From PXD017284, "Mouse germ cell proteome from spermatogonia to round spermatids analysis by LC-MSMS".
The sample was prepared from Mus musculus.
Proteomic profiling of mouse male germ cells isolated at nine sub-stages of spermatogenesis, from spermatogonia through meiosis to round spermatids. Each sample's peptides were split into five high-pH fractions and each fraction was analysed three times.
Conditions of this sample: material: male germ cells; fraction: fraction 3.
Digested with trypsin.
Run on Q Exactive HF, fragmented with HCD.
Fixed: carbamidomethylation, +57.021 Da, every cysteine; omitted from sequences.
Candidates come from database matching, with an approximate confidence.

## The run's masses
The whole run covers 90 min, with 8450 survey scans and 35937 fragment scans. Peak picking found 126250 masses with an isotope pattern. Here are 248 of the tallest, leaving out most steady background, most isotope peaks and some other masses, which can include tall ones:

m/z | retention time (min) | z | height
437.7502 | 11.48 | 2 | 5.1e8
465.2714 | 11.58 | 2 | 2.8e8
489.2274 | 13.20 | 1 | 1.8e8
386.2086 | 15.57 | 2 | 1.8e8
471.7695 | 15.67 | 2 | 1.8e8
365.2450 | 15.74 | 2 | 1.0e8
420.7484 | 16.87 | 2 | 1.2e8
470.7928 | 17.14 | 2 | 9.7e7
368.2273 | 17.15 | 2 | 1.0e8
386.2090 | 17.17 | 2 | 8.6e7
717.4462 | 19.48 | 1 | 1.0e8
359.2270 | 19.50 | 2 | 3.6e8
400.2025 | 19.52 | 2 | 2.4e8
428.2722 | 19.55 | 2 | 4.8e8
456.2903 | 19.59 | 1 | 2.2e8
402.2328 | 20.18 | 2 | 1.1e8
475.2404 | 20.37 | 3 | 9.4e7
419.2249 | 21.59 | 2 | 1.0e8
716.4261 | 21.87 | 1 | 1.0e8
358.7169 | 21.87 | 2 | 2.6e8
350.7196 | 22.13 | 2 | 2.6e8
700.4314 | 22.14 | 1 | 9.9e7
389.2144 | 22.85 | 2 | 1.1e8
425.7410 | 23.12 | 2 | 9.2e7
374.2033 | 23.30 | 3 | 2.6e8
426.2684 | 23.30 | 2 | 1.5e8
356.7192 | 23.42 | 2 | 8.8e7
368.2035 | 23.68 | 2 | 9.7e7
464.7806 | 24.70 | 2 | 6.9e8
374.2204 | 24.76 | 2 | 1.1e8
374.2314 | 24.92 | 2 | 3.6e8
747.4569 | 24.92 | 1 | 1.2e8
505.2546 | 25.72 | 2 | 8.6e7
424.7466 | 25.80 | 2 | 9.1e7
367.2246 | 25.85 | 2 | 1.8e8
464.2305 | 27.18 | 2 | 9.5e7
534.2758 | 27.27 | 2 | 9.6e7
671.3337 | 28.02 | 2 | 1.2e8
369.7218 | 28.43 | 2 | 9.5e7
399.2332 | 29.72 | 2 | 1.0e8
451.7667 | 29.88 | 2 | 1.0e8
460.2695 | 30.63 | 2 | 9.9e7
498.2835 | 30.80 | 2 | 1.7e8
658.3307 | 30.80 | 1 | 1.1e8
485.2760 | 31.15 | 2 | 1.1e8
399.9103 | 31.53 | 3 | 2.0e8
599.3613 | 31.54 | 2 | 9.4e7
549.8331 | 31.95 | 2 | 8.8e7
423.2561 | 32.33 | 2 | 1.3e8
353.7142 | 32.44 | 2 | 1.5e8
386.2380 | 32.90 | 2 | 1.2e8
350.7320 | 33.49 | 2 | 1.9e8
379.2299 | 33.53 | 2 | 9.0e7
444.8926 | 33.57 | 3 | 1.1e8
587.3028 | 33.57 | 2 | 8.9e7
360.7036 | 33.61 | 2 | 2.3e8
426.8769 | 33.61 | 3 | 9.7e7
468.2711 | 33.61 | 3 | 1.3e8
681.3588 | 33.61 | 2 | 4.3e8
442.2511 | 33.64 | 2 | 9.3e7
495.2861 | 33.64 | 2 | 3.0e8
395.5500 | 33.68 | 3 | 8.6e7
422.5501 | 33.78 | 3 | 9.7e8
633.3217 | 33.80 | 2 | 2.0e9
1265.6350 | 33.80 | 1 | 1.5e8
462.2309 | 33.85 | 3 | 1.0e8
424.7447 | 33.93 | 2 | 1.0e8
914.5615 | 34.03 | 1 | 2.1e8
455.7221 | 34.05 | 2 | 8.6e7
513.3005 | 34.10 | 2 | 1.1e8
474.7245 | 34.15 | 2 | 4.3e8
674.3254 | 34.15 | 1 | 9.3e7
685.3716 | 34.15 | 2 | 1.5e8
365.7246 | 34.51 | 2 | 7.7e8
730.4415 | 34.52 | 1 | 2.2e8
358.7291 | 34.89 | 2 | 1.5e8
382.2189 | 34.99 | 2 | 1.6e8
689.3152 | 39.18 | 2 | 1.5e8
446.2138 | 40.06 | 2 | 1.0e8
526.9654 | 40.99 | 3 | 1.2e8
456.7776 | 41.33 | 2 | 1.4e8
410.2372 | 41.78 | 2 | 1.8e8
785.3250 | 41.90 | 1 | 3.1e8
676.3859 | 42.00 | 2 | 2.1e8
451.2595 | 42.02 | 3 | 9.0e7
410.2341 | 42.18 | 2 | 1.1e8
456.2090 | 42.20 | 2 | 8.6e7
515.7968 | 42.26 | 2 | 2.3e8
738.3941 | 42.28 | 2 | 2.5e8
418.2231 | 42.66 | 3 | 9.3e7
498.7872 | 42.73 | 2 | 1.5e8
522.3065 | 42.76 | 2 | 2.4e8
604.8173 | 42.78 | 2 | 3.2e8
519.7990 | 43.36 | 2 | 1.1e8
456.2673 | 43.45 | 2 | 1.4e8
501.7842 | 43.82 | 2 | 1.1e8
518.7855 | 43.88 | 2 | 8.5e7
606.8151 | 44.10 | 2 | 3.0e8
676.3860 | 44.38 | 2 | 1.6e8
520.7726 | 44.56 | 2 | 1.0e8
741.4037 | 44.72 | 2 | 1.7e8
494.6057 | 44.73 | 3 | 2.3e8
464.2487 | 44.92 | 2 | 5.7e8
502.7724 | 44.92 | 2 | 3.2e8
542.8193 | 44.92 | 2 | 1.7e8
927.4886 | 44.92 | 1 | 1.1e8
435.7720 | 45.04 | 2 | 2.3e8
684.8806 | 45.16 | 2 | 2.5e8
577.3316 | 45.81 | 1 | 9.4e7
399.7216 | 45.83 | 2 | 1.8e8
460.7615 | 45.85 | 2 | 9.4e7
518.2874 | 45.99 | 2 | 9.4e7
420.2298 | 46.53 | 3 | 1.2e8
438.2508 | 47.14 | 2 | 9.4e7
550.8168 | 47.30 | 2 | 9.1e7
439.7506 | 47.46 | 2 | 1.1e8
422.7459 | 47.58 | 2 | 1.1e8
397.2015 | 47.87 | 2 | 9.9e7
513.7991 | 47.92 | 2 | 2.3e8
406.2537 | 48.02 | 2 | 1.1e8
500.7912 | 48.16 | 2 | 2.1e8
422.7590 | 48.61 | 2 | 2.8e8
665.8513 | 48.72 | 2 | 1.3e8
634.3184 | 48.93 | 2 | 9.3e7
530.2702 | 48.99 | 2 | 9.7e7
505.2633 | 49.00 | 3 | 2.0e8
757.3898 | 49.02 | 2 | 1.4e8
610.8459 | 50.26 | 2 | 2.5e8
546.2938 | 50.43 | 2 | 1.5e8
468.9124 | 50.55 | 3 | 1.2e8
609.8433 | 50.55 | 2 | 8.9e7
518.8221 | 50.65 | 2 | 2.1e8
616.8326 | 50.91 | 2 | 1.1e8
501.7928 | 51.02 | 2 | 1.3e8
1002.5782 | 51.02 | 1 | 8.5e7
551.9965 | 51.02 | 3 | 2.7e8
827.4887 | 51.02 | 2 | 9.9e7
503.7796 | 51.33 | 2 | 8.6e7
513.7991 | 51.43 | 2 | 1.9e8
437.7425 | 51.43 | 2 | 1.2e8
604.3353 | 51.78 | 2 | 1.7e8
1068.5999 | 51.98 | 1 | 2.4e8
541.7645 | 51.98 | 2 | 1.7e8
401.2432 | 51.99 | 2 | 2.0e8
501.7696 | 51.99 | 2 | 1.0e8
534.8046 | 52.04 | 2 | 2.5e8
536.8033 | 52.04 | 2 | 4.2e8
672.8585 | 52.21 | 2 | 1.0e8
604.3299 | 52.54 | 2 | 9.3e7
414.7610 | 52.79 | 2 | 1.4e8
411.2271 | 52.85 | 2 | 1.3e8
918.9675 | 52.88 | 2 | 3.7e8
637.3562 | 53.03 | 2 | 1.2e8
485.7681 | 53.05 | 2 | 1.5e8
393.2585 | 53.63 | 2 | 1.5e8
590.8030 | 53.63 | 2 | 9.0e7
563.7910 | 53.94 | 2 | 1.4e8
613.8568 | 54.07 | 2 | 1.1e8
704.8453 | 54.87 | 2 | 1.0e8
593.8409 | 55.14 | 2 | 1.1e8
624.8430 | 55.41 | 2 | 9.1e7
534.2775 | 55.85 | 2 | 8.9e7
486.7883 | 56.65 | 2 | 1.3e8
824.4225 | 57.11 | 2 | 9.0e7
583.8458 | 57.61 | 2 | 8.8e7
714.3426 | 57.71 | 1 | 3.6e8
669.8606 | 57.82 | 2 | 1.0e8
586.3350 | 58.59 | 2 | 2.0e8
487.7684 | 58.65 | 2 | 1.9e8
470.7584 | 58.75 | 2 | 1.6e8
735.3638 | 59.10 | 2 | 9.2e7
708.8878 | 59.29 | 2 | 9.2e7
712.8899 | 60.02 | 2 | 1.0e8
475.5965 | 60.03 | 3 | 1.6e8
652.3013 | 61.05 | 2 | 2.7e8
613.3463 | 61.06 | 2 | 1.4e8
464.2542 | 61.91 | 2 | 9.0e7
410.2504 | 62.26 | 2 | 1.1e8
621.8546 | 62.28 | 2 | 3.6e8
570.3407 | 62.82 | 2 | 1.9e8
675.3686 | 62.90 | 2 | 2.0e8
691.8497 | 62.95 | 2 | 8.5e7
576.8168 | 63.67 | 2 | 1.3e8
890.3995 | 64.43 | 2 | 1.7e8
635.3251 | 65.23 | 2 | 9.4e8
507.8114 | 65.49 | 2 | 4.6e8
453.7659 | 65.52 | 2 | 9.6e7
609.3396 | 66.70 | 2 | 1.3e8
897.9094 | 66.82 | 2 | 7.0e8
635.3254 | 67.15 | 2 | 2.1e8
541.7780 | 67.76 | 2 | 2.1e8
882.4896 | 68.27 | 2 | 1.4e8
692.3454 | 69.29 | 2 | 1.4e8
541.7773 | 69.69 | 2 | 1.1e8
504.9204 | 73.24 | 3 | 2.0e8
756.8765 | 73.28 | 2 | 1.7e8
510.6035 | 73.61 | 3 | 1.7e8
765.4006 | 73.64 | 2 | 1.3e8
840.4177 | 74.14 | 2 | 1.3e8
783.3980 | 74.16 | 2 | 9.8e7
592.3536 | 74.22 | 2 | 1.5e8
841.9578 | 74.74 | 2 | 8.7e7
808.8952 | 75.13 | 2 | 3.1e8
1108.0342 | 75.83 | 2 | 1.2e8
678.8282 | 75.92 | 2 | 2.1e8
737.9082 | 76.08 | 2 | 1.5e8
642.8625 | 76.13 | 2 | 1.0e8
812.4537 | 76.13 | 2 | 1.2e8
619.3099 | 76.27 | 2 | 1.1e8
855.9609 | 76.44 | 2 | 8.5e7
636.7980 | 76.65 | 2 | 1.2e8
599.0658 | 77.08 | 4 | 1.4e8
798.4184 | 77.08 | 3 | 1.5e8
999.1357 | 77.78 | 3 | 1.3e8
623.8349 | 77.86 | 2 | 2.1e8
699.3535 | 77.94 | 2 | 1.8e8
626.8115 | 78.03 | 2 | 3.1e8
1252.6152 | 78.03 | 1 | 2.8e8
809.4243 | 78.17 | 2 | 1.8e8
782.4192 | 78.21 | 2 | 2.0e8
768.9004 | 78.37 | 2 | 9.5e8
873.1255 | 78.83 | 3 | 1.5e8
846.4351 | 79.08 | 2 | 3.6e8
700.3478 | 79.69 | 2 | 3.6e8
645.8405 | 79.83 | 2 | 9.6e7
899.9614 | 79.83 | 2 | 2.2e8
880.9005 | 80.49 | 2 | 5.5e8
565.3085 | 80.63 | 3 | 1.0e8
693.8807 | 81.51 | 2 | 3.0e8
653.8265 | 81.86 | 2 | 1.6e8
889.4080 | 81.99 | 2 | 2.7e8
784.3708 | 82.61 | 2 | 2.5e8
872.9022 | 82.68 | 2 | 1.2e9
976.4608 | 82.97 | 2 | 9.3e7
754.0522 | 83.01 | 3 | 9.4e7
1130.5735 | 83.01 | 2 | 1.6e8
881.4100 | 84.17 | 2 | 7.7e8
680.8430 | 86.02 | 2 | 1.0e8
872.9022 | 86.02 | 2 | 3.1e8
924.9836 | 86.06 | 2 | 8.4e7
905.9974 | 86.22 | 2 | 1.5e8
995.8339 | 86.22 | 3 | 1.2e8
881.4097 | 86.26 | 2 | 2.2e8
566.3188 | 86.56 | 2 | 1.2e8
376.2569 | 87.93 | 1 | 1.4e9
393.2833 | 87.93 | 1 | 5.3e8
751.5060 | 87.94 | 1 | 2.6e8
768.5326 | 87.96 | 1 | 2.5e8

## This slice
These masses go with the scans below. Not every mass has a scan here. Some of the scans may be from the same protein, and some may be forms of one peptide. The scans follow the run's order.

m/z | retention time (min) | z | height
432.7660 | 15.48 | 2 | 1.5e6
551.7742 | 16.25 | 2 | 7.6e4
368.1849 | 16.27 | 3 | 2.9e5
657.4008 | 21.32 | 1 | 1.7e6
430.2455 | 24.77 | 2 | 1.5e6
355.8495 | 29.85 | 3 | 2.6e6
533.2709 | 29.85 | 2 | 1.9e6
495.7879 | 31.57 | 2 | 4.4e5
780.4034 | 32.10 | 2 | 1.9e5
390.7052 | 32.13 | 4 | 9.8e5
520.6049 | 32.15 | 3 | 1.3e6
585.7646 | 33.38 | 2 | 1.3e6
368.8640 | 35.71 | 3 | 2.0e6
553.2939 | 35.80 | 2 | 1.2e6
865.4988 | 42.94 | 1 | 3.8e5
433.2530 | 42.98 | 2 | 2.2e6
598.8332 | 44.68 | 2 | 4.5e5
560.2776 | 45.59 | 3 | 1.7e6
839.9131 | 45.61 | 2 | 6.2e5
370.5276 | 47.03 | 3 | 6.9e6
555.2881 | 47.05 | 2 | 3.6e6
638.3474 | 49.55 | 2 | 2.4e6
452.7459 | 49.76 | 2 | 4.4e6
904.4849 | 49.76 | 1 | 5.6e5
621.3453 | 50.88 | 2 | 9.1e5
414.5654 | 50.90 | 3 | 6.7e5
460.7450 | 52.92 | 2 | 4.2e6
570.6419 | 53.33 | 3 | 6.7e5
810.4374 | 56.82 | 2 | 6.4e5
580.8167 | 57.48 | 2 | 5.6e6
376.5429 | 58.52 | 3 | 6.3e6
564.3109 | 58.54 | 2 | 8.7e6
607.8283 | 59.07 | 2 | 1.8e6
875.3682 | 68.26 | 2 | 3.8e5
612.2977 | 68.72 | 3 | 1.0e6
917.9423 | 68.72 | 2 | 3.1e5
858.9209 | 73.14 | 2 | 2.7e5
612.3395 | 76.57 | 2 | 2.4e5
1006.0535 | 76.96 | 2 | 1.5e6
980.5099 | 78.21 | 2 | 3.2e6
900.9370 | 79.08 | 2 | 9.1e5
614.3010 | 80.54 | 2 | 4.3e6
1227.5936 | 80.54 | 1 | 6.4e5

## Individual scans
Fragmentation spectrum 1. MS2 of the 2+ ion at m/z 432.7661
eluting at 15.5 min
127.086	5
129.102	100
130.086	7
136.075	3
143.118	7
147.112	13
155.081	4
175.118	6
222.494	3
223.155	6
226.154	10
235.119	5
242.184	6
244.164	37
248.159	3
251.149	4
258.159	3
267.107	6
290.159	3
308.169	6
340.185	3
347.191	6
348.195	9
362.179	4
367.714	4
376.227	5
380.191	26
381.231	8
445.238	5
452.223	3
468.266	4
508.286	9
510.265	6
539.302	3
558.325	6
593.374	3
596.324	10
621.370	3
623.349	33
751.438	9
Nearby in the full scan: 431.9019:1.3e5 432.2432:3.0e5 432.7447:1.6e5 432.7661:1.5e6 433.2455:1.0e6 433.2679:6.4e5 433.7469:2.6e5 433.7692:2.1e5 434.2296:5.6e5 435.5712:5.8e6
Peak identities: 147.112 (y1), 244.164 (y2), 510.265 (y4), 623.349 (y5), 751.438 (y6), 376.227 (y6^2), 242.184 (b2), 621.370 (b5), 129.102 (y1-18), 130.086 (y1-17), 226.154 (y2-18), 367.714 (y6-17^2), 593.374 (a5), 362.179 (int LEH-18), 380.191 (int LEH), 508.286 (int KLEH)
Top candidate: LKLEHPK
How sure: almost certain
Source protein: [Pyruvate dehydrogenase [acetyl-transferring]]-phosphatase 1, mitochondrial (Pdp1, Q3UV70)

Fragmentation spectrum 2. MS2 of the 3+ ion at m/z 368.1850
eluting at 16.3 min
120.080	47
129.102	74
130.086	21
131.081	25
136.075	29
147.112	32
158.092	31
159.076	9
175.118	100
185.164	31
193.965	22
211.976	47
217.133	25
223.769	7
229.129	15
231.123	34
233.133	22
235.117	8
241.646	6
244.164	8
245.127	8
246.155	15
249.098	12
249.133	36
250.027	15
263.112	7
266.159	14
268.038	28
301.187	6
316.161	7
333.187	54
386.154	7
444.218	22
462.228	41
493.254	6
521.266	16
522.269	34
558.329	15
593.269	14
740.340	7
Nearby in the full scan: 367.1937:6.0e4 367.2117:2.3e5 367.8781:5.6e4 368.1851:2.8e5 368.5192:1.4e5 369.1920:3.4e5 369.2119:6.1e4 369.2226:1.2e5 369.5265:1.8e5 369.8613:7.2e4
Peak identities: 175.118 (y1), 246.155 (y2), 333.187 (y3), 462.228 (y4), 593.269 (y5), 740.340 (y6), 266.159 (b2), 158.092 (y1-17), 229.129 (y2-17), 316.161 (y3-17), 444.218 (y4-18), 249.133 (b2-17), 493.254 (b4-17), 131.081 (int SA-28), 159.076 (int SA), 217.133 (int PF-28), 235.117 (int HP), 245.127 (int PF), 120.080 (imm. F)
Top candidate: KHPFMESAR
How sure: almost certain
Source protein: DNA endonuclease RBBP8 (Rbbp8, Q80YR6)

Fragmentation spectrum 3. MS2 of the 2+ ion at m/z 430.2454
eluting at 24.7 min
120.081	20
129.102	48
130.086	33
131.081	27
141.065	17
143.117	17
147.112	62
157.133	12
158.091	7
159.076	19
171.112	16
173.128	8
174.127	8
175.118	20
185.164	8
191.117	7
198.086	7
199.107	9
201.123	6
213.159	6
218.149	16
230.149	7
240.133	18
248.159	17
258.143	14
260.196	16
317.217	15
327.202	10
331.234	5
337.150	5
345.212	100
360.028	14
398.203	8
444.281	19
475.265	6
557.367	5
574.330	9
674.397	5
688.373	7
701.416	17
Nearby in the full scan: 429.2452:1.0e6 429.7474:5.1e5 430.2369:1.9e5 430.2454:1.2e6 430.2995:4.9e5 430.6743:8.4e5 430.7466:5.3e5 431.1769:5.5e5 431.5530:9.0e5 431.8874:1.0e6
Peak identities: 147.112 (y1), 248.159 (y2), 345.212 (y3), 444.281 (y4), 557.367 (y5), 701.416 (y7), 159.076 (b2), 129.102 (y1-18), 130.086 (y1-17), 230.149 (y2-18), 327.202 (y3-18), 141.065 (b2-18), 198.086 (b3-18), 398.203 (b5-18), 131.081 (a2), 171.112 (int PT-28), 173.128 (int SL-28), 185.164 (int LV-28), 199.107 (int PT), 201.123 (int SL), 213.159 (int LV), 240.133 (int GSL-18), 258.143 (int GSL)
Top candidate: GTGSLVPTK
How sure: almost certain
Source protein: DNA endonuclease RBBP8 (Rbbp8, Q80YR6)

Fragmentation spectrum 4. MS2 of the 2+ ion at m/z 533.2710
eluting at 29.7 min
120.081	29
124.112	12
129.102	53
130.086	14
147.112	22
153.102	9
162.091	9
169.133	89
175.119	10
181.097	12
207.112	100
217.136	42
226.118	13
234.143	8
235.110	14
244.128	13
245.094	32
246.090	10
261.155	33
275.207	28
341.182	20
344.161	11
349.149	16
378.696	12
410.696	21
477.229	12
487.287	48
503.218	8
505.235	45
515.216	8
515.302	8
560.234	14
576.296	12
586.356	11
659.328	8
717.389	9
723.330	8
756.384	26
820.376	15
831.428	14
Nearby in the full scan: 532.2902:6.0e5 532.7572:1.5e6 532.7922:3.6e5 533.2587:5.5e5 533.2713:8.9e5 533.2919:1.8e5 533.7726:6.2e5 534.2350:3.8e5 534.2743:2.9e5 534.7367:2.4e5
Peak identities: 147.112 (y1), 275.207 (y2), 487.287 (y4), 586.356 (y5), 717.389 (y6), 831.428 (y7), 235.110 (b2), 349.149 (b3), 129.102 (y1-18), 130.086 (y1-17), 207.112 (a2), 341.182 (int PDK), 120.081 (imm. F)
Top candidate: SFNMVPDKK
How sure: almost certain
Source protein: Centromere protein C (Cenpc, P49452)

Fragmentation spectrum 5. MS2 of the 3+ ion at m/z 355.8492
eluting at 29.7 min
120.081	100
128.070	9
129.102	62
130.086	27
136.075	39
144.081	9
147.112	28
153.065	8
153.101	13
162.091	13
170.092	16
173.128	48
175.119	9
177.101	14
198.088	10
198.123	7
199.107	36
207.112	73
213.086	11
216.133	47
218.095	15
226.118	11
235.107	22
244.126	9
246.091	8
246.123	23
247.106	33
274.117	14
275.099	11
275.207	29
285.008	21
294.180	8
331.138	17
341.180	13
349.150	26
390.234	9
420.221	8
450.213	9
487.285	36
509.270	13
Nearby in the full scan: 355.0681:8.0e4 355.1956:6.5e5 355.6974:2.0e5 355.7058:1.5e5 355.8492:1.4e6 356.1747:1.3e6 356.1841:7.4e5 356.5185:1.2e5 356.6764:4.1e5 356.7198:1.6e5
The same neutral mass as scan 4, at another charge and at about the same time. The peaks in common include that scan's b2, b3, y1, y2 and y4.
Peak identities: 147.112 (y1), 275.207 (y2), 390.234 (y3), 487.285 (y4), 235.107 (b2), 349.150 (b3), 129.102 (y1-18), 130.086 (y1-17), 331.138 (b3-18), 207.112 (a2), 213.086 (int PD), 216.133 (int DK-28), 218.095 (int NM-28), 244.126 (int DK), 246.091 (int NM), 341.180 (int PDK), 120.081 (imm. F)
Top candidate: SFNMVPDKK
How sure: almost certain
Source protein: Centromere protein C (Cenpc, P49452)

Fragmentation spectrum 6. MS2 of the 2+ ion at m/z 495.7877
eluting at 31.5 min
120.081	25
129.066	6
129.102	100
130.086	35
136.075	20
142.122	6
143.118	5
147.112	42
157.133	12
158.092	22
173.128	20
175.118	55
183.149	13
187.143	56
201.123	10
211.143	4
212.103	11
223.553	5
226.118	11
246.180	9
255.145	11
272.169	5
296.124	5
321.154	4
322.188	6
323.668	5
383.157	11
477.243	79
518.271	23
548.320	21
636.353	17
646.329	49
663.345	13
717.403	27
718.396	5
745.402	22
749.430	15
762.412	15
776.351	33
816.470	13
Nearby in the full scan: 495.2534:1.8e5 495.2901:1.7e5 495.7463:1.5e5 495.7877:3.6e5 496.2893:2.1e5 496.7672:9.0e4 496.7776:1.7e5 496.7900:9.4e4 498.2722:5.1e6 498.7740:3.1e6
Peak identities: 147.112 (y1), 246.180 (y2), 518.271 (b4), 646.329 (b5), 323.668 (b5^2), 745.402 (b6), 129.102 (y1-18), 130.086 (y1-17), 717.403 (a6), 120.081 (imm. F)
Top candidate: RDFVQVVK
How sure: more likely than not
Source protein: TPR and ankyrin repeat-containing protein 1 (Trank1, Q8BV79), if the peptide is right

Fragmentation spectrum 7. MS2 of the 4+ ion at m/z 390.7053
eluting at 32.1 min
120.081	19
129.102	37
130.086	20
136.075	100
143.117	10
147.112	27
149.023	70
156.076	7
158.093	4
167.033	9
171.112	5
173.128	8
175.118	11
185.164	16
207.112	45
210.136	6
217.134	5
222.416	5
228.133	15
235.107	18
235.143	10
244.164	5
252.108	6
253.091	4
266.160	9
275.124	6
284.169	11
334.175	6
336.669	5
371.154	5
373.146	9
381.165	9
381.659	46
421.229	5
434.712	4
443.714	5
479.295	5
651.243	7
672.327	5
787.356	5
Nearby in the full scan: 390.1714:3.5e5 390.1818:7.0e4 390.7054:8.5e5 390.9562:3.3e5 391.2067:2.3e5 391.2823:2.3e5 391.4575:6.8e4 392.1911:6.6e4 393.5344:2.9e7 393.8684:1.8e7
Peak identities: 147.112 (y1), 284.169 (y2), 421.229 (y3), 672.327 (y5), 336.669 (y5^2), 787.356 (y6), 443.714 (y7^2), 235.107 (b2), 334.175 (b3), 129.102 (y1-18), 130.086 (y1-17), 266.160 (y2-18), 434.712 (y7-18^2), 207.112 (a2), 143.117 (int IG-28), 171.112 (int IG), 228.133 (int IGG), 252.108 (int HN), 253.091 (int DH), 275.124 (int HH), 136.075 (imm. Y)
Top candidate: AYVIGGLVDHNHHK
How sure: almost certain
Source protein: a variant or close relative of tRNA methyltransferase 10 homolog A (Trmt10a, Q8C1Z8)

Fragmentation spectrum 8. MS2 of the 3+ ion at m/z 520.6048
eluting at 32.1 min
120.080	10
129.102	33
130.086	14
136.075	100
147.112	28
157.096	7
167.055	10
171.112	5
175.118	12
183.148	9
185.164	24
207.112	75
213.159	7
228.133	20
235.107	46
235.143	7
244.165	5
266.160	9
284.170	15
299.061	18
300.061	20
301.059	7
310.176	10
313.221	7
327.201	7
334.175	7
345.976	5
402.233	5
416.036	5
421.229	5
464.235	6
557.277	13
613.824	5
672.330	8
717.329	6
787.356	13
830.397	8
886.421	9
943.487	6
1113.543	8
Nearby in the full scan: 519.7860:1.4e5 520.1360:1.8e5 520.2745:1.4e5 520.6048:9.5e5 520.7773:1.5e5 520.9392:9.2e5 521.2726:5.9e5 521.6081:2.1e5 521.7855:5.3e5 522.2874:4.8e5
Same neutral mass as scan 7, at another charge and at about the same time. Shared peaks include that scan's b2, b3, y1, y2, y3, y5 and y6.
Peak identities: 147.112 (y1), 284.170 (y2), 421.229 (y3), 672.330 (y5), 787.356 (y6), 886.421 (y7), 1113.543 (y10), 557.277 (y10^2), 613.824 (y11^2), 235.107 (b2), 334.175 (b3), 129.102 (y1-18), 130.086 (y1-17), 266.160 (y2-18), 207.112 (a2), 171.112 (int IG), 185.164 (int VI-28), 213.159 (int VI), 228.133 (int IGG), 327.201 (int VIGG), 136.075 (imm. Y)
Top candidate: AYVIGGLVDHNHHK
How sure: almost certain
Source protein: a variant or close relative of tRNA methyltransferase 10 homolog A (Trmt10a, Q8C1Z8)

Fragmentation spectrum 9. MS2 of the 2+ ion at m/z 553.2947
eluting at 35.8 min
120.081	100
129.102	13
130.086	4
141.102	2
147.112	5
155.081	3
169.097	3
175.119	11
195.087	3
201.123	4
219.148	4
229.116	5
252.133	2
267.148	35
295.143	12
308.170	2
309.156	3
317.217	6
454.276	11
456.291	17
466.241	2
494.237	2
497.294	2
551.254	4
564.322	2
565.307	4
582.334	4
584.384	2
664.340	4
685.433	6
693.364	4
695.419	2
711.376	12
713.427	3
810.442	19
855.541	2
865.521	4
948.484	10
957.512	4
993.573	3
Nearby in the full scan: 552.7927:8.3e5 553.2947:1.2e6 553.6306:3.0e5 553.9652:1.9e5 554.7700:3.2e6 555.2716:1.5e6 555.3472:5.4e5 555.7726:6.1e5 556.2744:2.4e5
Peak identities: 147.112 (y1), 317.217 (y3), 454.276 (y4), 582.334 (y5), 711.376 (y6), 810.442 (y7), 957.512 (y8), 295.143 (b2), 129.102 (y1-18), 130.086 (y1-17), 565.307 (y5-17), 693.364 (y6-18), 267.148 (a2), 195.087 (int HG), 201.123 (int VE-28), 229.116 (int VE), 308.170 (int HGL), 494.237 (int VEQH), 120.081 (imm. F)
Top candidate: FFVEQHGLK picked at isotope +1
How sure: almost certain
Source protein: Centromere protein C (Cenpc, P49452)

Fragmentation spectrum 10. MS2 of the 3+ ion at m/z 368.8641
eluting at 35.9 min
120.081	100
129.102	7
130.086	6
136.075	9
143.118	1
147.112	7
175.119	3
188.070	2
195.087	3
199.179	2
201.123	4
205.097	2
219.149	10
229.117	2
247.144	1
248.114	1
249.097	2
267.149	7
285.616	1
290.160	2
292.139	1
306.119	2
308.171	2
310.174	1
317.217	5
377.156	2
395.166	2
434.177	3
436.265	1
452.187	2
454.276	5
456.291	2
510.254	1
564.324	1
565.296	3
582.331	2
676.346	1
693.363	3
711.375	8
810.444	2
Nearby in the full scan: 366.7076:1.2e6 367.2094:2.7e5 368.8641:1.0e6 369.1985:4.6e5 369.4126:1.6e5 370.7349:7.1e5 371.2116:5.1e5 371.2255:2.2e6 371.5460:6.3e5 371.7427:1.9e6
Peak identities: 147.112 (y1), 317.217 (y3), 454.276 (y4), 582.331 (y5), 711.375 (y6), 810.444 (y7), 129.102 (y1-18), 130.086 (y1-17), 436.265 (y4-18), 693.363 (y6-18), 267.149 (a2), 195.087 (int HG), 201.123 (int VE-28), 219.149 (int FV-28), 229.117 (int VE), 247.144 (int FV), 308.171 (int HGL), 377.156 (int EQH-18), 395.166 (int EQH), 452.187 (int EQHG), 120.081 (imm. F)
Top candidate: FFVEQHGLK
How sure: almost certain
Source protein: Centromere protein C (Cenpc, P49452)

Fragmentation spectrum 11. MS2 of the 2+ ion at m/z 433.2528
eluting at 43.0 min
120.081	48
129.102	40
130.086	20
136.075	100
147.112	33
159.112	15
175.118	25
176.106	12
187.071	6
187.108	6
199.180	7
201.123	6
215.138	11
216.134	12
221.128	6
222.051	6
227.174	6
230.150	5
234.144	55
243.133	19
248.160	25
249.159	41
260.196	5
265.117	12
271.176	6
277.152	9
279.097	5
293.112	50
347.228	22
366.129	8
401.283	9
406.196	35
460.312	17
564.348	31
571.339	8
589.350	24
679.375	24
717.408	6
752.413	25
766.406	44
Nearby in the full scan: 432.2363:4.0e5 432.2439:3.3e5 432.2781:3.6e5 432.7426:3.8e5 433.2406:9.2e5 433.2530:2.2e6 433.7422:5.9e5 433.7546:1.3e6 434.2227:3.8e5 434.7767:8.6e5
Peak identities: 147.112 (y1), 248.160 (y2), 347.228 (y3), 460.312 (y4), 752.413 (y6), 243.133 (b2), 406.196 (b3), 129.102 (y1-18), 130.086 (y1-17), 230.150 (y2-18), 215.138 (a2), 136.075 (imm. Y)
Top candidate: LEYIVTK
How sure: almost certain
Source protein: Ryanodine receptor 3 (Ryr3, A2AGL3)
Apparently also in the isolation window: VSDYLLR, 2+, precursor 433.24. Ions: 175.118 (y1), 187.108 (b2), 401.283 (y3), 564.348 (y4), 679.375 (y5), 766.406 (y6)

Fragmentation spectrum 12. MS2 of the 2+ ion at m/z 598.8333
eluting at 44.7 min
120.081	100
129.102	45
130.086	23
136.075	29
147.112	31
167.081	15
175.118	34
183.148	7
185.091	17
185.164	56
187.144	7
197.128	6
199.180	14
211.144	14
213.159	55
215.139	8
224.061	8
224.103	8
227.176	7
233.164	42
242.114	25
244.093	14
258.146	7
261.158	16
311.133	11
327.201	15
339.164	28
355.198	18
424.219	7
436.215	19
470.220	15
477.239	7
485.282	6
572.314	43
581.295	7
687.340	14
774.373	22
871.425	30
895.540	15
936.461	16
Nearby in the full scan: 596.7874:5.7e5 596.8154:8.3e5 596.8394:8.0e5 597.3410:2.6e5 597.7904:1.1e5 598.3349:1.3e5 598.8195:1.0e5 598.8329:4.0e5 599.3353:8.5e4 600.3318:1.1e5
Peak identities: 175.118 (y1), 485.282 (y4), 572.314 (y5), 687.340 (y6), 774.373 (y7), 871.425 (y8), 436.215 (y8^2), 213.159 (b2), 185.164 (a2)
Top candidate: LVLPSN[Deamidated]SPNVR
How sure: almost certain
Source protein: Centromere protein C (Cenpc, P49452)

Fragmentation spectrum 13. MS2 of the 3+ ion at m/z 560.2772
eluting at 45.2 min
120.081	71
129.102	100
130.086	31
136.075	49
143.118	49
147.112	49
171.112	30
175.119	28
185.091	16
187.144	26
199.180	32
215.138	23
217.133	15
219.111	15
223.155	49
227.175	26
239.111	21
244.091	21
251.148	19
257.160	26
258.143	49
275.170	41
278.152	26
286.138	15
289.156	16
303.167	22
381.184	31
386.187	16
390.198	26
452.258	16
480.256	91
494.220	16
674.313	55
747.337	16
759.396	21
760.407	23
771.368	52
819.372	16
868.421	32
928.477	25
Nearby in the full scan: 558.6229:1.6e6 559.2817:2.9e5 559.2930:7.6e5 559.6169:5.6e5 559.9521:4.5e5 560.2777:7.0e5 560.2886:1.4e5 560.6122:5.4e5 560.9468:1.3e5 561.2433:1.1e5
Peak identities: 147.112 (y1), 278.152 (y2), 674.313 (y6), 771.368 (y7), 386.187 (y7^2), 868.421 (y8), 239.111 (b2), 381.184 (b4), 480.256 (b5), 289.156 (b6^2), 129.102 (y1-18), 130.086 (y1-17), 452.258 (a5), 494.220 (int PPPSD), 120.081 (imm. F)
Top candidate: HTAAVPFSPPPPSDMK
How sure: almost certain
Source protein: Centromere protein C (Cenpc, P49452)

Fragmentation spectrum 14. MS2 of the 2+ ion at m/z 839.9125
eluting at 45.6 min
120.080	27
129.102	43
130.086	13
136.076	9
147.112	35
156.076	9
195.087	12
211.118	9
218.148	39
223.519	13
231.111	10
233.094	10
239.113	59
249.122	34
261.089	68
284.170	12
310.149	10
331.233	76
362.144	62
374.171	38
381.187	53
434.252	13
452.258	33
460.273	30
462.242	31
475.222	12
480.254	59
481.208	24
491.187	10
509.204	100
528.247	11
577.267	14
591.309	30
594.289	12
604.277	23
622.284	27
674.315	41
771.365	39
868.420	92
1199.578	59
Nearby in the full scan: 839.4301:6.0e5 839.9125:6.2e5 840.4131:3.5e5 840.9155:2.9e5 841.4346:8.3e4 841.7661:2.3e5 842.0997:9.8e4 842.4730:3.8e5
Same neutral mass as scan 13, at another charge and at about the same time. The peaks in common include that scan's b2, b4, b5, y1, y6, y7 and y8.
Peak identities: 147.112 (y1), 577.267 (y5), 674.315 (y6), 771.365 (y7), 868.420 (y8), 1199.578 (y11), 239.113 (b2), 310.149 (b3), 381.187 (b4), 480.254 (b5), 129.102 (y1-18), 130.086 (y1-17), 462.242 (b5-18), 591.309 (b12-18^2), 211.118 (a2), 452.258 (a5), 120.080 (imm. F)
Top candidate: HTAAVPFSPPPPSDMK
How sure: almost certain
Source protein: Centromere protein C (Cenpc, P49452)

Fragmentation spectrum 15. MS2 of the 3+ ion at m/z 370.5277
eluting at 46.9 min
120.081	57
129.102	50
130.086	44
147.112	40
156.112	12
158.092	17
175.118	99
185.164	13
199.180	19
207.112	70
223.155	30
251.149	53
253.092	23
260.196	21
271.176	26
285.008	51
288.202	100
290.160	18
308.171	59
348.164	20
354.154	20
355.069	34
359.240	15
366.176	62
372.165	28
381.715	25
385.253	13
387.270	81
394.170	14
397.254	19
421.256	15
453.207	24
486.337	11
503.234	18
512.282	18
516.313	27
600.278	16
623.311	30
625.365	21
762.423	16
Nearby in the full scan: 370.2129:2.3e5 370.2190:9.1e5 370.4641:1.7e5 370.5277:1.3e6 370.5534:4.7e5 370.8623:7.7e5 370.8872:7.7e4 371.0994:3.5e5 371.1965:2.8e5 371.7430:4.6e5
Peak identities: 147.112 (y1), 260.196 (y2), 397.254 (y3), 512.282 (y4), 625.365 (y5), 762.423 (y6), 381.715 (y6^2), 129.102 (y1-18), 130.086 (y1-17), 354.154 (int SFH-18), 366.176 (int HLD), 372.165 (int SFH), 503.234 (int HLDH), 120.081 (imm. F)
Top candidate: [Acetyl]-ASFHLDHLK
How sure: almost certain
Source protein: Centromere protein C (Cenpc, P49452)
Apparently also in the isolation window: AVHLSDVVLR, 3+, precursor 370.22. Ions: 175.118 (y1), 288.202 (y2), 308.171 (b3), 387.270 (y3), 421.256 (b4), 486.337 (y4), 623.311 (b6)

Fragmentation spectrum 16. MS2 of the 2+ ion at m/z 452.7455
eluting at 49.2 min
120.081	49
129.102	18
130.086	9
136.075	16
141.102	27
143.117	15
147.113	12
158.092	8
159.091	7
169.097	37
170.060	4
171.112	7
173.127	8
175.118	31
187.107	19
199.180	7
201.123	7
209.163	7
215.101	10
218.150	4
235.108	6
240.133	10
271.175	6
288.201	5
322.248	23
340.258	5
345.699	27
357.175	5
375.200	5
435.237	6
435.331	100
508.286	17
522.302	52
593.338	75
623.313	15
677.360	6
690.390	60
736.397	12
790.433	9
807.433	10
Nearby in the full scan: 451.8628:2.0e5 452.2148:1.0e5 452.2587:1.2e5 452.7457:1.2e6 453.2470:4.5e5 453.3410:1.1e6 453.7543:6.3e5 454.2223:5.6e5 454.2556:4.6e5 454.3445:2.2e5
Peak identities: 175.118 (y1), 288.201 (y2), 522.302 (y4), 593.338 (y5), 690.390 (y6), 345.699 (y6^2), 215.101 (b2), 158.092 (y1-17), 271.175 (y2-17), 187.107 (a2), 141.102 (int PA-28), 169.097 (int PA), 235.108 (int AY), 240.133 (int PAA), 136.075 (imm. Y)
Top candidate: VDPAAYLR
How sure: almost certain
Source protein: Kinetochore-associated protein DSN1 homolog (Dsn1, Q9CYC5)

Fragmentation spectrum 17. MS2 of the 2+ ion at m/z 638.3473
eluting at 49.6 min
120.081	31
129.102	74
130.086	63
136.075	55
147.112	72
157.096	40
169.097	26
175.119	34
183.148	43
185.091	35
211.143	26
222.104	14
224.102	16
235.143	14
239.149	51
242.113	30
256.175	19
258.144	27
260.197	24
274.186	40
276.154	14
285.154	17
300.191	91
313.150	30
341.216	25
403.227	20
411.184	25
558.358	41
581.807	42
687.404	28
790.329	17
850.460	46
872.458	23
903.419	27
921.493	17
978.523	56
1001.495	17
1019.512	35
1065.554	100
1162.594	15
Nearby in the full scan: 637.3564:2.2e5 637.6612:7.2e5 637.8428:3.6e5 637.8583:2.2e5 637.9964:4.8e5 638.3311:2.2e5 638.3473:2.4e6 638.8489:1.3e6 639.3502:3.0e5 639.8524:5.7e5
Peak identities: 147.112 (y1), 260.197 (y2), 558.358 (y6), 687.404 (y7), 850.460 (y8), 921.493 (y9), 978.523 (y10), 1065.554 (y11), 1162.594 (y12), 581.807 (y12^2), 211.143 (b2), 903.419 (b10), 129.102 (y1-18), 130.086 (y1-17), 183.148 (a2), 157.096 (int PS-28), 185.091 (int PS), 224.102 (int PSG-18), 242.113 (int PSG), 313.150 (int PSGA), 136.075 (imm. Y)
Top candidate: LPSGAYEGGALIK
How sure: almost certain
Source protein: Chromodomain helicase DNA binding protein 3 (Chd3, B1AR17)

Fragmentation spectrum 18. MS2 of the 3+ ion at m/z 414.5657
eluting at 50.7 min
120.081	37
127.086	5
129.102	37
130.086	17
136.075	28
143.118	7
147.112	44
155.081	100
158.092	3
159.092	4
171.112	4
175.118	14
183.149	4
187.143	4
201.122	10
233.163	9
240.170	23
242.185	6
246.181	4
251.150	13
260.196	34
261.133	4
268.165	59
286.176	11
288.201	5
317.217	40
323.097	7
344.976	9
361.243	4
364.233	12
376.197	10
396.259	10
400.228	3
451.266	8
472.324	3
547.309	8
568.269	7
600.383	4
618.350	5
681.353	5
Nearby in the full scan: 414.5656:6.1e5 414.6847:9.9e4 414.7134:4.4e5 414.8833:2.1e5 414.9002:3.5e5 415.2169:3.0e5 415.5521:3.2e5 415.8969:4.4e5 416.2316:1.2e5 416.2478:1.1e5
Peak identities: 147.112 (y1), 260.196 (y2), 361.243 (y3), 547.309 (y5), 618.350 (y6), 251.150 (b2), 364.233 (b3), 129.102 (y1-18), 130.086 (y1-17), 242.185 (y2-18), 136.075 (imm. Y)
Top candidate: LHIPYAGETLK
How sure: almost certain
Source protein: BRISC and BRCA1-A complex member 2 (Babam2, Q8K3W0)

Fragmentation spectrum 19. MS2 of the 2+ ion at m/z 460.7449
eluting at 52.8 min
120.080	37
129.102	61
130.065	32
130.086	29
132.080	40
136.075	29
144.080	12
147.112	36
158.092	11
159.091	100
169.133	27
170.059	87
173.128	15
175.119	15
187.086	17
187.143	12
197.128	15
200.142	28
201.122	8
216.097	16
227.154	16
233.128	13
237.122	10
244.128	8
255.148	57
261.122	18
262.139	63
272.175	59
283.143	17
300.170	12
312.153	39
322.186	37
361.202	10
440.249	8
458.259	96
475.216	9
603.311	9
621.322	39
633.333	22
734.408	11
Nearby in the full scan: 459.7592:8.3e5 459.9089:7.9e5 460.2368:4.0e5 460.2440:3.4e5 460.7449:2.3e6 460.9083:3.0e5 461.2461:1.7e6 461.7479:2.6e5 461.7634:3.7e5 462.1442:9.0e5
Peak identities: 147.112 (y1), 262.139 (y2), 361.202 (y3), 458.259 (y4), 621.322 (y5), 734.408 (y6), 300.170 (b2), 129.102 (y1-18), 130.086 (y1-17), 244.128 (y2-18), 440.249 (y4-18), 603.311 (y5-18), 272.175 (a2), 169.133 (int PV-28), 197.128 (int PV), 233.128 (int YP-28), 261.122 (int YP), 312.153 (int PVD), 475.216 (int YPVD), 136.075 (imm. Y), 159.091 (imm. W)
Top candidate: WLYPVDK
How sure: almost certain
Source protein: Lipid scramblase CLPTM1L (Clptm1l, Q8BXA5)

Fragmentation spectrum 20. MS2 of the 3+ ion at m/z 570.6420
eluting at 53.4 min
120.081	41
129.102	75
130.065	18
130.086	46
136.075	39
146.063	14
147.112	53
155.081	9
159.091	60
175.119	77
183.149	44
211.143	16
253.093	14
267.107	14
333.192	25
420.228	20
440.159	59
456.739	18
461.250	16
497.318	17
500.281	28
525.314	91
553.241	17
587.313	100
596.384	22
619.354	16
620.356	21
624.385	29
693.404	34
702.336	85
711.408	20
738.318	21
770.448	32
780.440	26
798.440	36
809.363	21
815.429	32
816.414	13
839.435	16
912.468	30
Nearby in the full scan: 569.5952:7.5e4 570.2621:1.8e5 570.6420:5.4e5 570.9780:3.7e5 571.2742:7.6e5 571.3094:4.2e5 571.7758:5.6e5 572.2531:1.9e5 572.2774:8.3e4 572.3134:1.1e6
Peak identities: 175.119 (y1), 500.281 (y4), 587.313 (y5), 702.336 (y6), 815.429 (y7), 912.468 (y8), 456.739 (y8^2), 525.314 (b5), 624.385 (b6), 711.408 (b7), 798.440 (b8), 693.404 (b7-18), 780.440 (b8-18), 497.318 (a5), 596.384 (a6), 770.448 (a8), 183.149 (int IP-28), 211.143 (int IP)
Top candidate: RIPSAVSSPLN[Deamidated]SPLDR
How sure: almost certain
Source protein: Nuclear pore complex protein Nup153 (Nup153, E9Q3G8)

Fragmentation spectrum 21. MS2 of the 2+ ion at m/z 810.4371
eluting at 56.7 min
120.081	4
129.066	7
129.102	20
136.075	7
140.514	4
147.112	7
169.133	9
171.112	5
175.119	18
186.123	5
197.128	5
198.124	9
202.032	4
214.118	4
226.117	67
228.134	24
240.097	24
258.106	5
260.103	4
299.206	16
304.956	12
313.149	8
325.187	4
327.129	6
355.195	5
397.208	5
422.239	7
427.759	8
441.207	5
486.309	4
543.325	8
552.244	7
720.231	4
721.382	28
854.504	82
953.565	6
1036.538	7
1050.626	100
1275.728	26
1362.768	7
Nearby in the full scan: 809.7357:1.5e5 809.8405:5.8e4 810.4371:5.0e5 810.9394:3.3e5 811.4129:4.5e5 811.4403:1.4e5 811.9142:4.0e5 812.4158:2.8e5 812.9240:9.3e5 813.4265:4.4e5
Peak identities: 175.119 (y1), 486.309 (y4), 543.325 (y5), 854.504 (y8), 427.759 (y8^2), 953.565 (y9), 1050.626 (y10), 1275.728 (y12), 1362.768 (y13), 258.106 (b2), 240.097 (b2-18), 327.129 (b3-18), 552.244 (b5-18), 169.133 (int PV-28), 171.112 (int LG), 197.128 (int PV), 198.124 (int PQ-28), 226.117 (int PQ), 313.149 (int QSP), 325.187 (int QPV), 422.239 (int PQPV), 441.207 (int QSPQ)
Top candidate: EQSPQPVPTLGPLTR
How sure: almost certain
Source protein: Transmembrane prolyl 4-hydroxylase (P4htm, Q8BG58)

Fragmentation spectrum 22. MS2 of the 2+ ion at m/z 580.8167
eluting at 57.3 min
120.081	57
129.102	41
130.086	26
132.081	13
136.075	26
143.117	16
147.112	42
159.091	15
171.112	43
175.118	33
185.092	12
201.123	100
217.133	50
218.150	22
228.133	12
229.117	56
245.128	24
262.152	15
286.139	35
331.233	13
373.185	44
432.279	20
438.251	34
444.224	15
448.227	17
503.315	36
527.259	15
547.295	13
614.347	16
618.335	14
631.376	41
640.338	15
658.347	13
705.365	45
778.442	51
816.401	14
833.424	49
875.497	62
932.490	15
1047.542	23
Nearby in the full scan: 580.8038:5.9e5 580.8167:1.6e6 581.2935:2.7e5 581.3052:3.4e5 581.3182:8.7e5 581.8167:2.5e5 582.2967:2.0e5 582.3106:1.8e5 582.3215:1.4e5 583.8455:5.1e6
Peak identities: 147.112 (y1), 218.150 (y2), 331.233 (y3), 432.279 (y4), 503.315 (y5), 631.376 (y6), 778.442 (y7), 875.497 (y8), 438.251 (y8^2), 1047.542 (y10), 171.112 (b2), 286.139 (b3), 129.102 (y1-18), 130.086 (y1-17), 201.123 (y2-17), 614.347 (y6-17), 143.117 (a2), 217.133 (int PF-28), 245.128 (int PF), 373.185 (int PFQ), 444.224 (int PFQA), 120.081 (imm. F)
Top candidate: LGDPFQATLAK
How sure: almost certain
Source protein: Centromere protein C (Cenpc, P49452)

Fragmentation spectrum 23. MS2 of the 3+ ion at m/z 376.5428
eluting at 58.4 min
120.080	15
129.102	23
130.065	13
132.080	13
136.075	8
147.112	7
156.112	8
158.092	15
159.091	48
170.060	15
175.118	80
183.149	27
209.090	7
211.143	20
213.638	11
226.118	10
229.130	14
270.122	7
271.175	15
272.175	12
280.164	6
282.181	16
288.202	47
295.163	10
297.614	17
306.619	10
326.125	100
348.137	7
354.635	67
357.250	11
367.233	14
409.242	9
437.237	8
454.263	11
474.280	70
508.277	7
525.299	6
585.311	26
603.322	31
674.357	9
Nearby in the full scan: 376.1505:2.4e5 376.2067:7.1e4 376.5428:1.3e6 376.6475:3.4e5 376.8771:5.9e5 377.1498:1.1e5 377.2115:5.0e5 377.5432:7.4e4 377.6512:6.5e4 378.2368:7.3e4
Peak identities: 175.118 (y1), 288.202 (y2), 474.280 (y3), 603.322 (y4), 674.357 (y5), 454.263 (b4), 525.299 (b5), 158.092 (y1-17), 271.175 (y2-17), 229.130 (y3-17^2), 585.311 (y4-18), 226.118 (b2-18), 437.237 (b4-17), 508.277 (b5-17), 183.149 (int PL-28), 211.143 (int PL), 282.181 (int PLA), 159.091 (imm. W)
Top candidate: DKPLAEWLR
How sure: almost certain
Source protein: Phosphatidylinositol 4-phosphate 3-kinase C2 domain-containing subunit alpha (Pik3c2a, Q61194)

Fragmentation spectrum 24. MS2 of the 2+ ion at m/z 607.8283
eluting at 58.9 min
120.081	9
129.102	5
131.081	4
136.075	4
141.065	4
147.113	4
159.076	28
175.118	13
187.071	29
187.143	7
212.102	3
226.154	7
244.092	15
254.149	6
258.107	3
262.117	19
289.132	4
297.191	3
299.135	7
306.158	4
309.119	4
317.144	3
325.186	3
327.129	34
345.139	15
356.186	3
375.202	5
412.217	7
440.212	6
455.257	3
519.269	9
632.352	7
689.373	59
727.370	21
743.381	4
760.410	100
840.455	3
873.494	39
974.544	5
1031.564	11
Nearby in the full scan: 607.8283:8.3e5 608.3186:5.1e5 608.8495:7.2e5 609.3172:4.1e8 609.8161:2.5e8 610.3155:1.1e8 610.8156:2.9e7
Peak identities: 175.118 (y1), 727.370 (y6), 840.455 (y7), 262.117 (b2), 375.202 (b3), 412.217 (y7-17^2), 120.081 (imm. F)
Top candidate: FNLLPTEQPR
How sure: highly likely
Source protein: Adrenocortical dysplasia protein (Acd, Q5EE38)

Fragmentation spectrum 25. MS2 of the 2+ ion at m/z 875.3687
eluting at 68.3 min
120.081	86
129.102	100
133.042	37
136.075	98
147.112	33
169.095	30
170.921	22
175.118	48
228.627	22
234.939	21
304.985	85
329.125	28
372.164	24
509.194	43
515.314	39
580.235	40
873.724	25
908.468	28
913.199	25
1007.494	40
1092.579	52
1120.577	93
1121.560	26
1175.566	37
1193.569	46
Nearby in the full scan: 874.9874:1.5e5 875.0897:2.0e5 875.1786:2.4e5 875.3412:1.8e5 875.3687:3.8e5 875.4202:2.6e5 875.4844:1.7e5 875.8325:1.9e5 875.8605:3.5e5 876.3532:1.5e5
Peak identities: -
Top candidate: not identified

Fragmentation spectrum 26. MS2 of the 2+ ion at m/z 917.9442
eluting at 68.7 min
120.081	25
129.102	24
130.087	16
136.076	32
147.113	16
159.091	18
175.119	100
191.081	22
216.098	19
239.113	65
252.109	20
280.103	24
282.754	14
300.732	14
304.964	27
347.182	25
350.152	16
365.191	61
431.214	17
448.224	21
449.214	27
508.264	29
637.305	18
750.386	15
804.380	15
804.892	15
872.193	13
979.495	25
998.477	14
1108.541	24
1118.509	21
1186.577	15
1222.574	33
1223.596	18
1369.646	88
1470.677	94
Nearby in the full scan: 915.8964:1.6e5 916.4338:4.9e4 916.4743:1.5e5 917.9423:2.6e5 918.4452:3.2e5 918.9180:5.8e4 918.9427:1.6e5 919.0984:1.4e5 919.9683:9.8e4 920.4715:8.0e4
Peak identities: 175.119 (y1), 508.264 (y3), 637.305 (y4), 750.386 (y5), 979.495 (y7), 1108.541 (y8), 1222.574 (y9), 1369.646 (y10), 804.380 (y12^2), 365.191 (b3), 347.182 (b3-18), 448.224 (b4-18), 449.214 (b4-17), 239.113 (int HT), 252.109 (int NH), 120.081 (imm. F), 159.091 (imm. W)
Top candidate: LNHTFNETQIEWFR
How sure: almost certain
Source protein: Aconitate hydratase, mitochondrial (Aco2, Q99KI0)

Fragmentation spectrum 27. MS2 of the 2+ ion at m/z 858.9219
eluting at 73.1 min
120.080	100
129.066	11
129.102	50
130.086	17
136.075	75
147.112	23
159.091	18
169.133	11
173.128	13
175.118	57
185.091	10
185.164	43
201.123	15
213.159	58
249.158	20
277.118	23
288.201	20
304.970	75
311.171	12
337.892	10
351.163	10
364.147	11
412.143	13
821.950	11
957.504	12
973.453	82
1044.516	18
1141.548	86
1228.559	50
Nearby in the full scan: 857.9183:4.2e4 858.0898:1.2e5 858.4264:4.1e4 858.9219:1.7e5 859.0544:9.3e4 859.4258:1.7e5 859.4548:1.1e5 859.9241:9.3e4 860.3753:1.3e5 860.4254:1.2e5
Peak identities: 175.118 (y1), 973.453 (y8), 1141.548 (y10), 1228.559 (y11), 213.159 (b2), 185.164 (a2), 185.091 (int SP), 277.118 (int FE), 364.147 (int FES), 120.080 (imm. F)
Top candidate: LVFESPAPVEMMNPR
How sure: highly likely
Source protein: E3 ubiquitin-protein ligase TRAIP (Traip, Q8VIG6)

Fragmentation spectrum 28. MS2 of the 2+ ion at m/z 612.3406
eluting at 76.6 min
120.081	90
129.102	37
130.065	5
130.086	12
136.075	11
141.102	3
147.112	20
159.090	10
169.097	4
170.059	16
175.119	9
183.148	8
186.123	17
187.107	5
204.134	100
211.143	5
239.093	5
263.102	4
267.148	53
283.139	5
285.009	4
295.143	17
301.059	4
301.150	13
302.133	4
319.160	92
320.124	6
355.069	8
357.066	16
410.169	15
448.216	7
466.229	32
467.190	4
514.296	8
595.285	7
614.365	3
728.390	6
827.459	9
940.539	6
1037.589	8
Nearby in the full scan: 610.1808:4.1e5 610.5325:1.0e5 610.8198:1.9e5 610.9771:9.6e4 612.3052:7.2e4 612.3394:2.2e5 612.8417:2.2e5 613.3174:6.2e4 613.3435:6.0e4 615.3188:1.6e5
Peak identities: 175.119 (y1), 514.296 (y4), 728.390 (y6), 827.459 (y7), 940.539 (y8), 1037.589 (y9), 159.090 (imm. W)
Top candidate: WPLVDVPLER
How sure: highly likely
Source protein: TPR and ankyrin repeat-containing protein 1 (Trank1, Q8BV79)

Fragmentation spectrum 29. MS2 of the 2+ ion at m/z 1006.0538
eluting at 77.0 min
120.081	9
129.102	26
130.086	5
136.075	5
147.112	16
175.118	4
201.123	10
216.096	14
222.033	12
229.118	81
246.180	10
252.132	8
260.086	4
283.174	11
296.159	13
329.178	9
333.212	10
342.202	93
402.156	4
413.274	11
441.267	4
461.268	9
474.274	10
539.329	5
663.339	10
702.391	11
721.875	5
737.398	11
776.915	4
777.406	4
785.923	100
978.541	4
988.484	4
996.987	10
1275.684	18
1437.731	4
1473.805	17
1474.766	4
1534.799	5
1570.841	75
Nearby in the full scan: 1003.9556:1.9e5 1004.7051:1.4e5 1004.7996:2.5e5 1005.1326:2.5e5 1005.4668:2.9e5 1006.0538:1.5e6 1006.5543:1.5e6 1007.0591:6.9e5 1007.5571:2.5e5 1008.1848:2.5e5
Peak identities: -
Top candidate: no reliable match

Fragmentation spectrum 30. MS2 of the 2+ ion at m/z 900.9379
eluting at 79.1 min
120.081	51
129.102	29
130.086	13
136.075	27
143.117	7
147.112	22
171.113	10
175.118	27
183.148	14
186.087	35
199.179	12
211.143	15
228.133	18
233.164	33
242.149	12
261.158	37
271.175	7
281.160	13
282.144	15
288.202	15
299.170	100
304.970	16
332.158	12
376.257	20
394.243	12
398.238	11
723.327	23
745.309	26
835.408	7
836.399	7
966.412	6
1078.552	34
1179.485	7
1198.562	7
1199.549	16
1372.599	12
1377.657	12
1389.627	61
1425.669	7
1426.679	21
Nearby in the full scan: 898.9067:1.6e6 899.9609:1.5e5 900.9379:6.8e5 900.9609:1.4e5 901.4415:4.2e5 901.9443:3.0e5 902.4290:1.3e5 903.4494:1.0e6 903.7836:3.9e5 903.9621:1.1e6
Peak identities: 147.112 (y1), 261.158 (y2), 723.327 (y6), 1179.485 (y10), 1389.627 (y12), 186.087 (b2), 299.170 (b3), 1078.552 (b10), 1377.657 (b13), 129.102 (y1-18), 130.086 (y1-17), 1372.599 (y12-17), 281.160 (b3-18), 282.144 (b3-17), 394.243 (b4-18), 271.175 (a3), 143.117 (int GL-28), 171.113 (int GL), 183.148 (int LP-28), 211.143 (int LP), 120.081 (imm. F), 136.075 (imm. Y)
Top candidate: QGLLPLTFADPSDYNK with a sodium ion in place of a proton (+21.982 Da); the site is not settled
How sure: highly likely
Source protein: Aconitate hydratase, mitochondrial (Aco2, Q99KI0)

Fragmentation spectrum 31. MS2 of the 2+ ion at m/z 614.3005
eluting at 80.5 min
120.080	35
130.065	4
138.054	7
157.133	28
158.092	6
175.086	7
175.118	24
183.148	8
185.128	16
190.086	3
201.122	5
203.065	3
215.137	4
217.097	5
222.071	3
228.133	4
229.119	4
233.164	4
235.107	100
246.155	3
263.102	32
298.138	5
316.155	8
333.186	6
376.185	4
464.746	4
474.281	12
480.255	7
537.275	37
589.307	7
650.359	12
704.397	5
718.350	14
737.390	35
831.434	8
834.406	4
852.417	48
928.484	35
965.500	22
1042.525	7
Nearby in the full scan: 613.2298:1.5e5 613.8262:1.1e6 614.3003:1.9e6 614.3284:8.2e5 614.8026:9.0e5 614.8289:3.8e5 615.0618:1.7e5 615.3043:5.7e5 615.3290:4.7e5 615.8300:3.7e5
Peak identities: 175.118 (y1), 246.155 (y2), 333.186 (y3), 480.255 (y4), 537.275 (y5), 650.359 (y6), 737.390 (y7), 852.417 (y8), 965.500 (y9), 263.102 (b2), 376.185 (b3), 158.092 (y1-17), 834.406 (y8-18), 235.107 (a2), 201.122 (int SL), 203.065 (int DS), 229.119 (int LD), 120.080 (imm. F)
Top candidate: DFLDSLGFSAR
How sure: almost certain
Source protein: Thymidylate synthase (Tyms, P07607)
Apparently also in the isolation window: ALNPLEDWLR, 2+, precursor 613.83. Ions: 185.128 (b2), 474.281 (y3), 589.307 (y4), 718.350 (y5), 831.434 (y6), 928.484 (y7), 1042.525 (y8)

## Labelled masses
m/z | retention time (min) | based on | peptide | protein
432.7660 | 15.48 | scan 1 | LKLEHPK | Pdp1
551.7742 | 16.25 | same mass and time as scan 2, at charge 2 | KHPFMESAR | Rbbp8
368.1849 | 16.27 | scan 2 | KHPFMESAR | Rbbp8
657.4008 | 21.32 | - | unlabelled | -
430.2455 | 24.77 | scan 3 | GTGSLVPTK | Rbbp8
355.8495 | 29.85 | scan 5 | SFNMVPDKK | Cenpc
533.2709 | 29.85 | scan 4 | SFNMVPDKK | Cenpc
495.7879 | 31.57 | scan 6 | RDFVQVVK (uncertain) | Trank1, if the peptide is right
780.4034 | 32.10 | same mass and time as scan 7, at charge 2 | AYVIGGLVDHNHHK | a variant or close relative of Trmt10a
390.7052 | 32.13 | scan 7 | AYVIGGLVDHNHHK | a variant or close relative of Trmt10a
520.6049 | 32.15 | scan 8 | AYVIGGLVDHNHHK | a variant or close relative of Trmt10a
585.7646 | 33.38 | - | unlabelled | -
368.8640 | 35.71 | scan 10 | FFVEQHGLK | Cenpc
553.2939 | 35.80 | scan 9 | FFVEQHGLK picked at isotope +1 | Cenpc
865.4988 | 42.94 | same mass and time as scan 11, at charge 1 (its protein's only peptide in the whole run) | LEYIVTK | Ryr3 (rests on one peptide)
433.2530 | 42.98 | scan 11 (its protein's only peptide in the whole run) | LEYIVTK | Ryr3 (rests on one peptide)
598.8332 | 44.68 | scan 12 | LVLPSN[Deamidated]SPNVR | Cenpc
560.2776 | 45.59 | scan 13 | HTAAVPFSPPPPSDMK | Cenpc
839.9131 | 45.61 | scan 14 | HTAAVPFSPPPPSDMK | Cenpc
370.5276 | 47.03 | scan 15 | [Acetyl]-ASFHLDHLK | Cenpc
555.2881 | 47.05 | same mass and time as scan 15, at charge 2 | [Acetyl]-ASFHLDHLK | Cenpc
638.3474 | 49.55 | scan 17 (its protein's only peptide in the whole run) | LPSGAYEGGALIK | Chd3 (rests on one peptide)
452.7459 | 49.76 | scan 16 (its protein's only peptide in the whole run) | VDPAAYLR | Dsn1 (rests on one peptide)
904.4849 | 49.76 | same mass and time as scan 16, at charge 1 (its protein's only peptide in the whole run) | VDPAAYLR | Dsn1 (rests on one peptide)
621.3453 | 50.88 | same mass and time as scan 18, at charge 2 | LHIPYAGETLK | Babam2
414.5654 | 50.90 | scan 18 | LHIPYAGETLK | Babam2
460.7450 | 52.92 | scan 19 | WLYPVDK | Clptm1l
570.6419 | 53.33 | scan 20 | RIPSAVSSPLN[Deamidated]SPLDR | Nup153
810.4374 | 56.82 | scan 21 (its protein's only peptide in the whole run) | EQSPQPVPTLGPLTR | P4htm (rests on one peptide)
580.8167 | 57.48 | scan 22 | LGDPFQATLAK | Cenpc
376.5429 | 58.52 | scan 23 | DKPLAEWLR | Pik3c2a
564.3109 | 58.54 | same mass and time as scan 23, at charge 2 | DKPLAEWLR | Pik3c2a
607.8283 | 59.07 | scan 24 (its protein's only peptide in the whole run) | FNLLPTEQPR | Acd (rests on one peptide)
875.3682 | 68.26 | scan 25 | unlabelled | -
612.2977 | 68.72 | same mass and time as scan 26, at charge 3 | LNHTFNETQIEWFR | Aco2
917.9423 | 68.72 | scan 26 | LNHTFNETQIEWFR | Aco2
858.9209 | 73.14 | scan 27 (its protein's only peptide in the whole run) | LVFESPAPVEMMNPR | Traip (rests on one peptide)
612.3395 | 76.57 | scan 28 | WPLVDVPLER | Trank1
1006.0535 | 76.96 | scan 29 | unlabelled | -
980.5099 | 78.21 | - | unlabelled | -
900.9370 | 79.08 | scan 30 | QGLLPLTFADPSDYNK and a sodium ion in place of a proton (+21.982 Da), position not fixed by the fragments | Aco2
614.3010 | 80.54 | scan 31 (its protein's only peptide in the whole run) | DFLDSLGFSAR | Tyms (rests on one peptide)
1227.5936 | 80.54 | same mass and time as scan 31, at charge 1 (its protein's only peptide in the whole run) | DFLDSLGFSAR | Tyms (rests on one peptide)

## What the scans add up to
- Scans 2 and 3: 2 peptides of DNA endonuclease RBBP8 (Rbbp8, Q80YR6). These scans cover residues 292-300 and 603-611 of its 893 residues.
- Scans 4, 5, 9, 10, 12, 13, 14, 15 and 22: 6 peptides of Centromere protein C (Cenpc, P49452). These scans cover residues 2-10, 251-266, 680-688, 693-703, 781-791 and 812-820 of its 906 residues.
- Scans 26 and 30: 2 peptides of Aconitate hydratase, mitochondrial (Aco2, Q99KI0). These scans cover residues 702-717 and 754-767 of its 780 residues.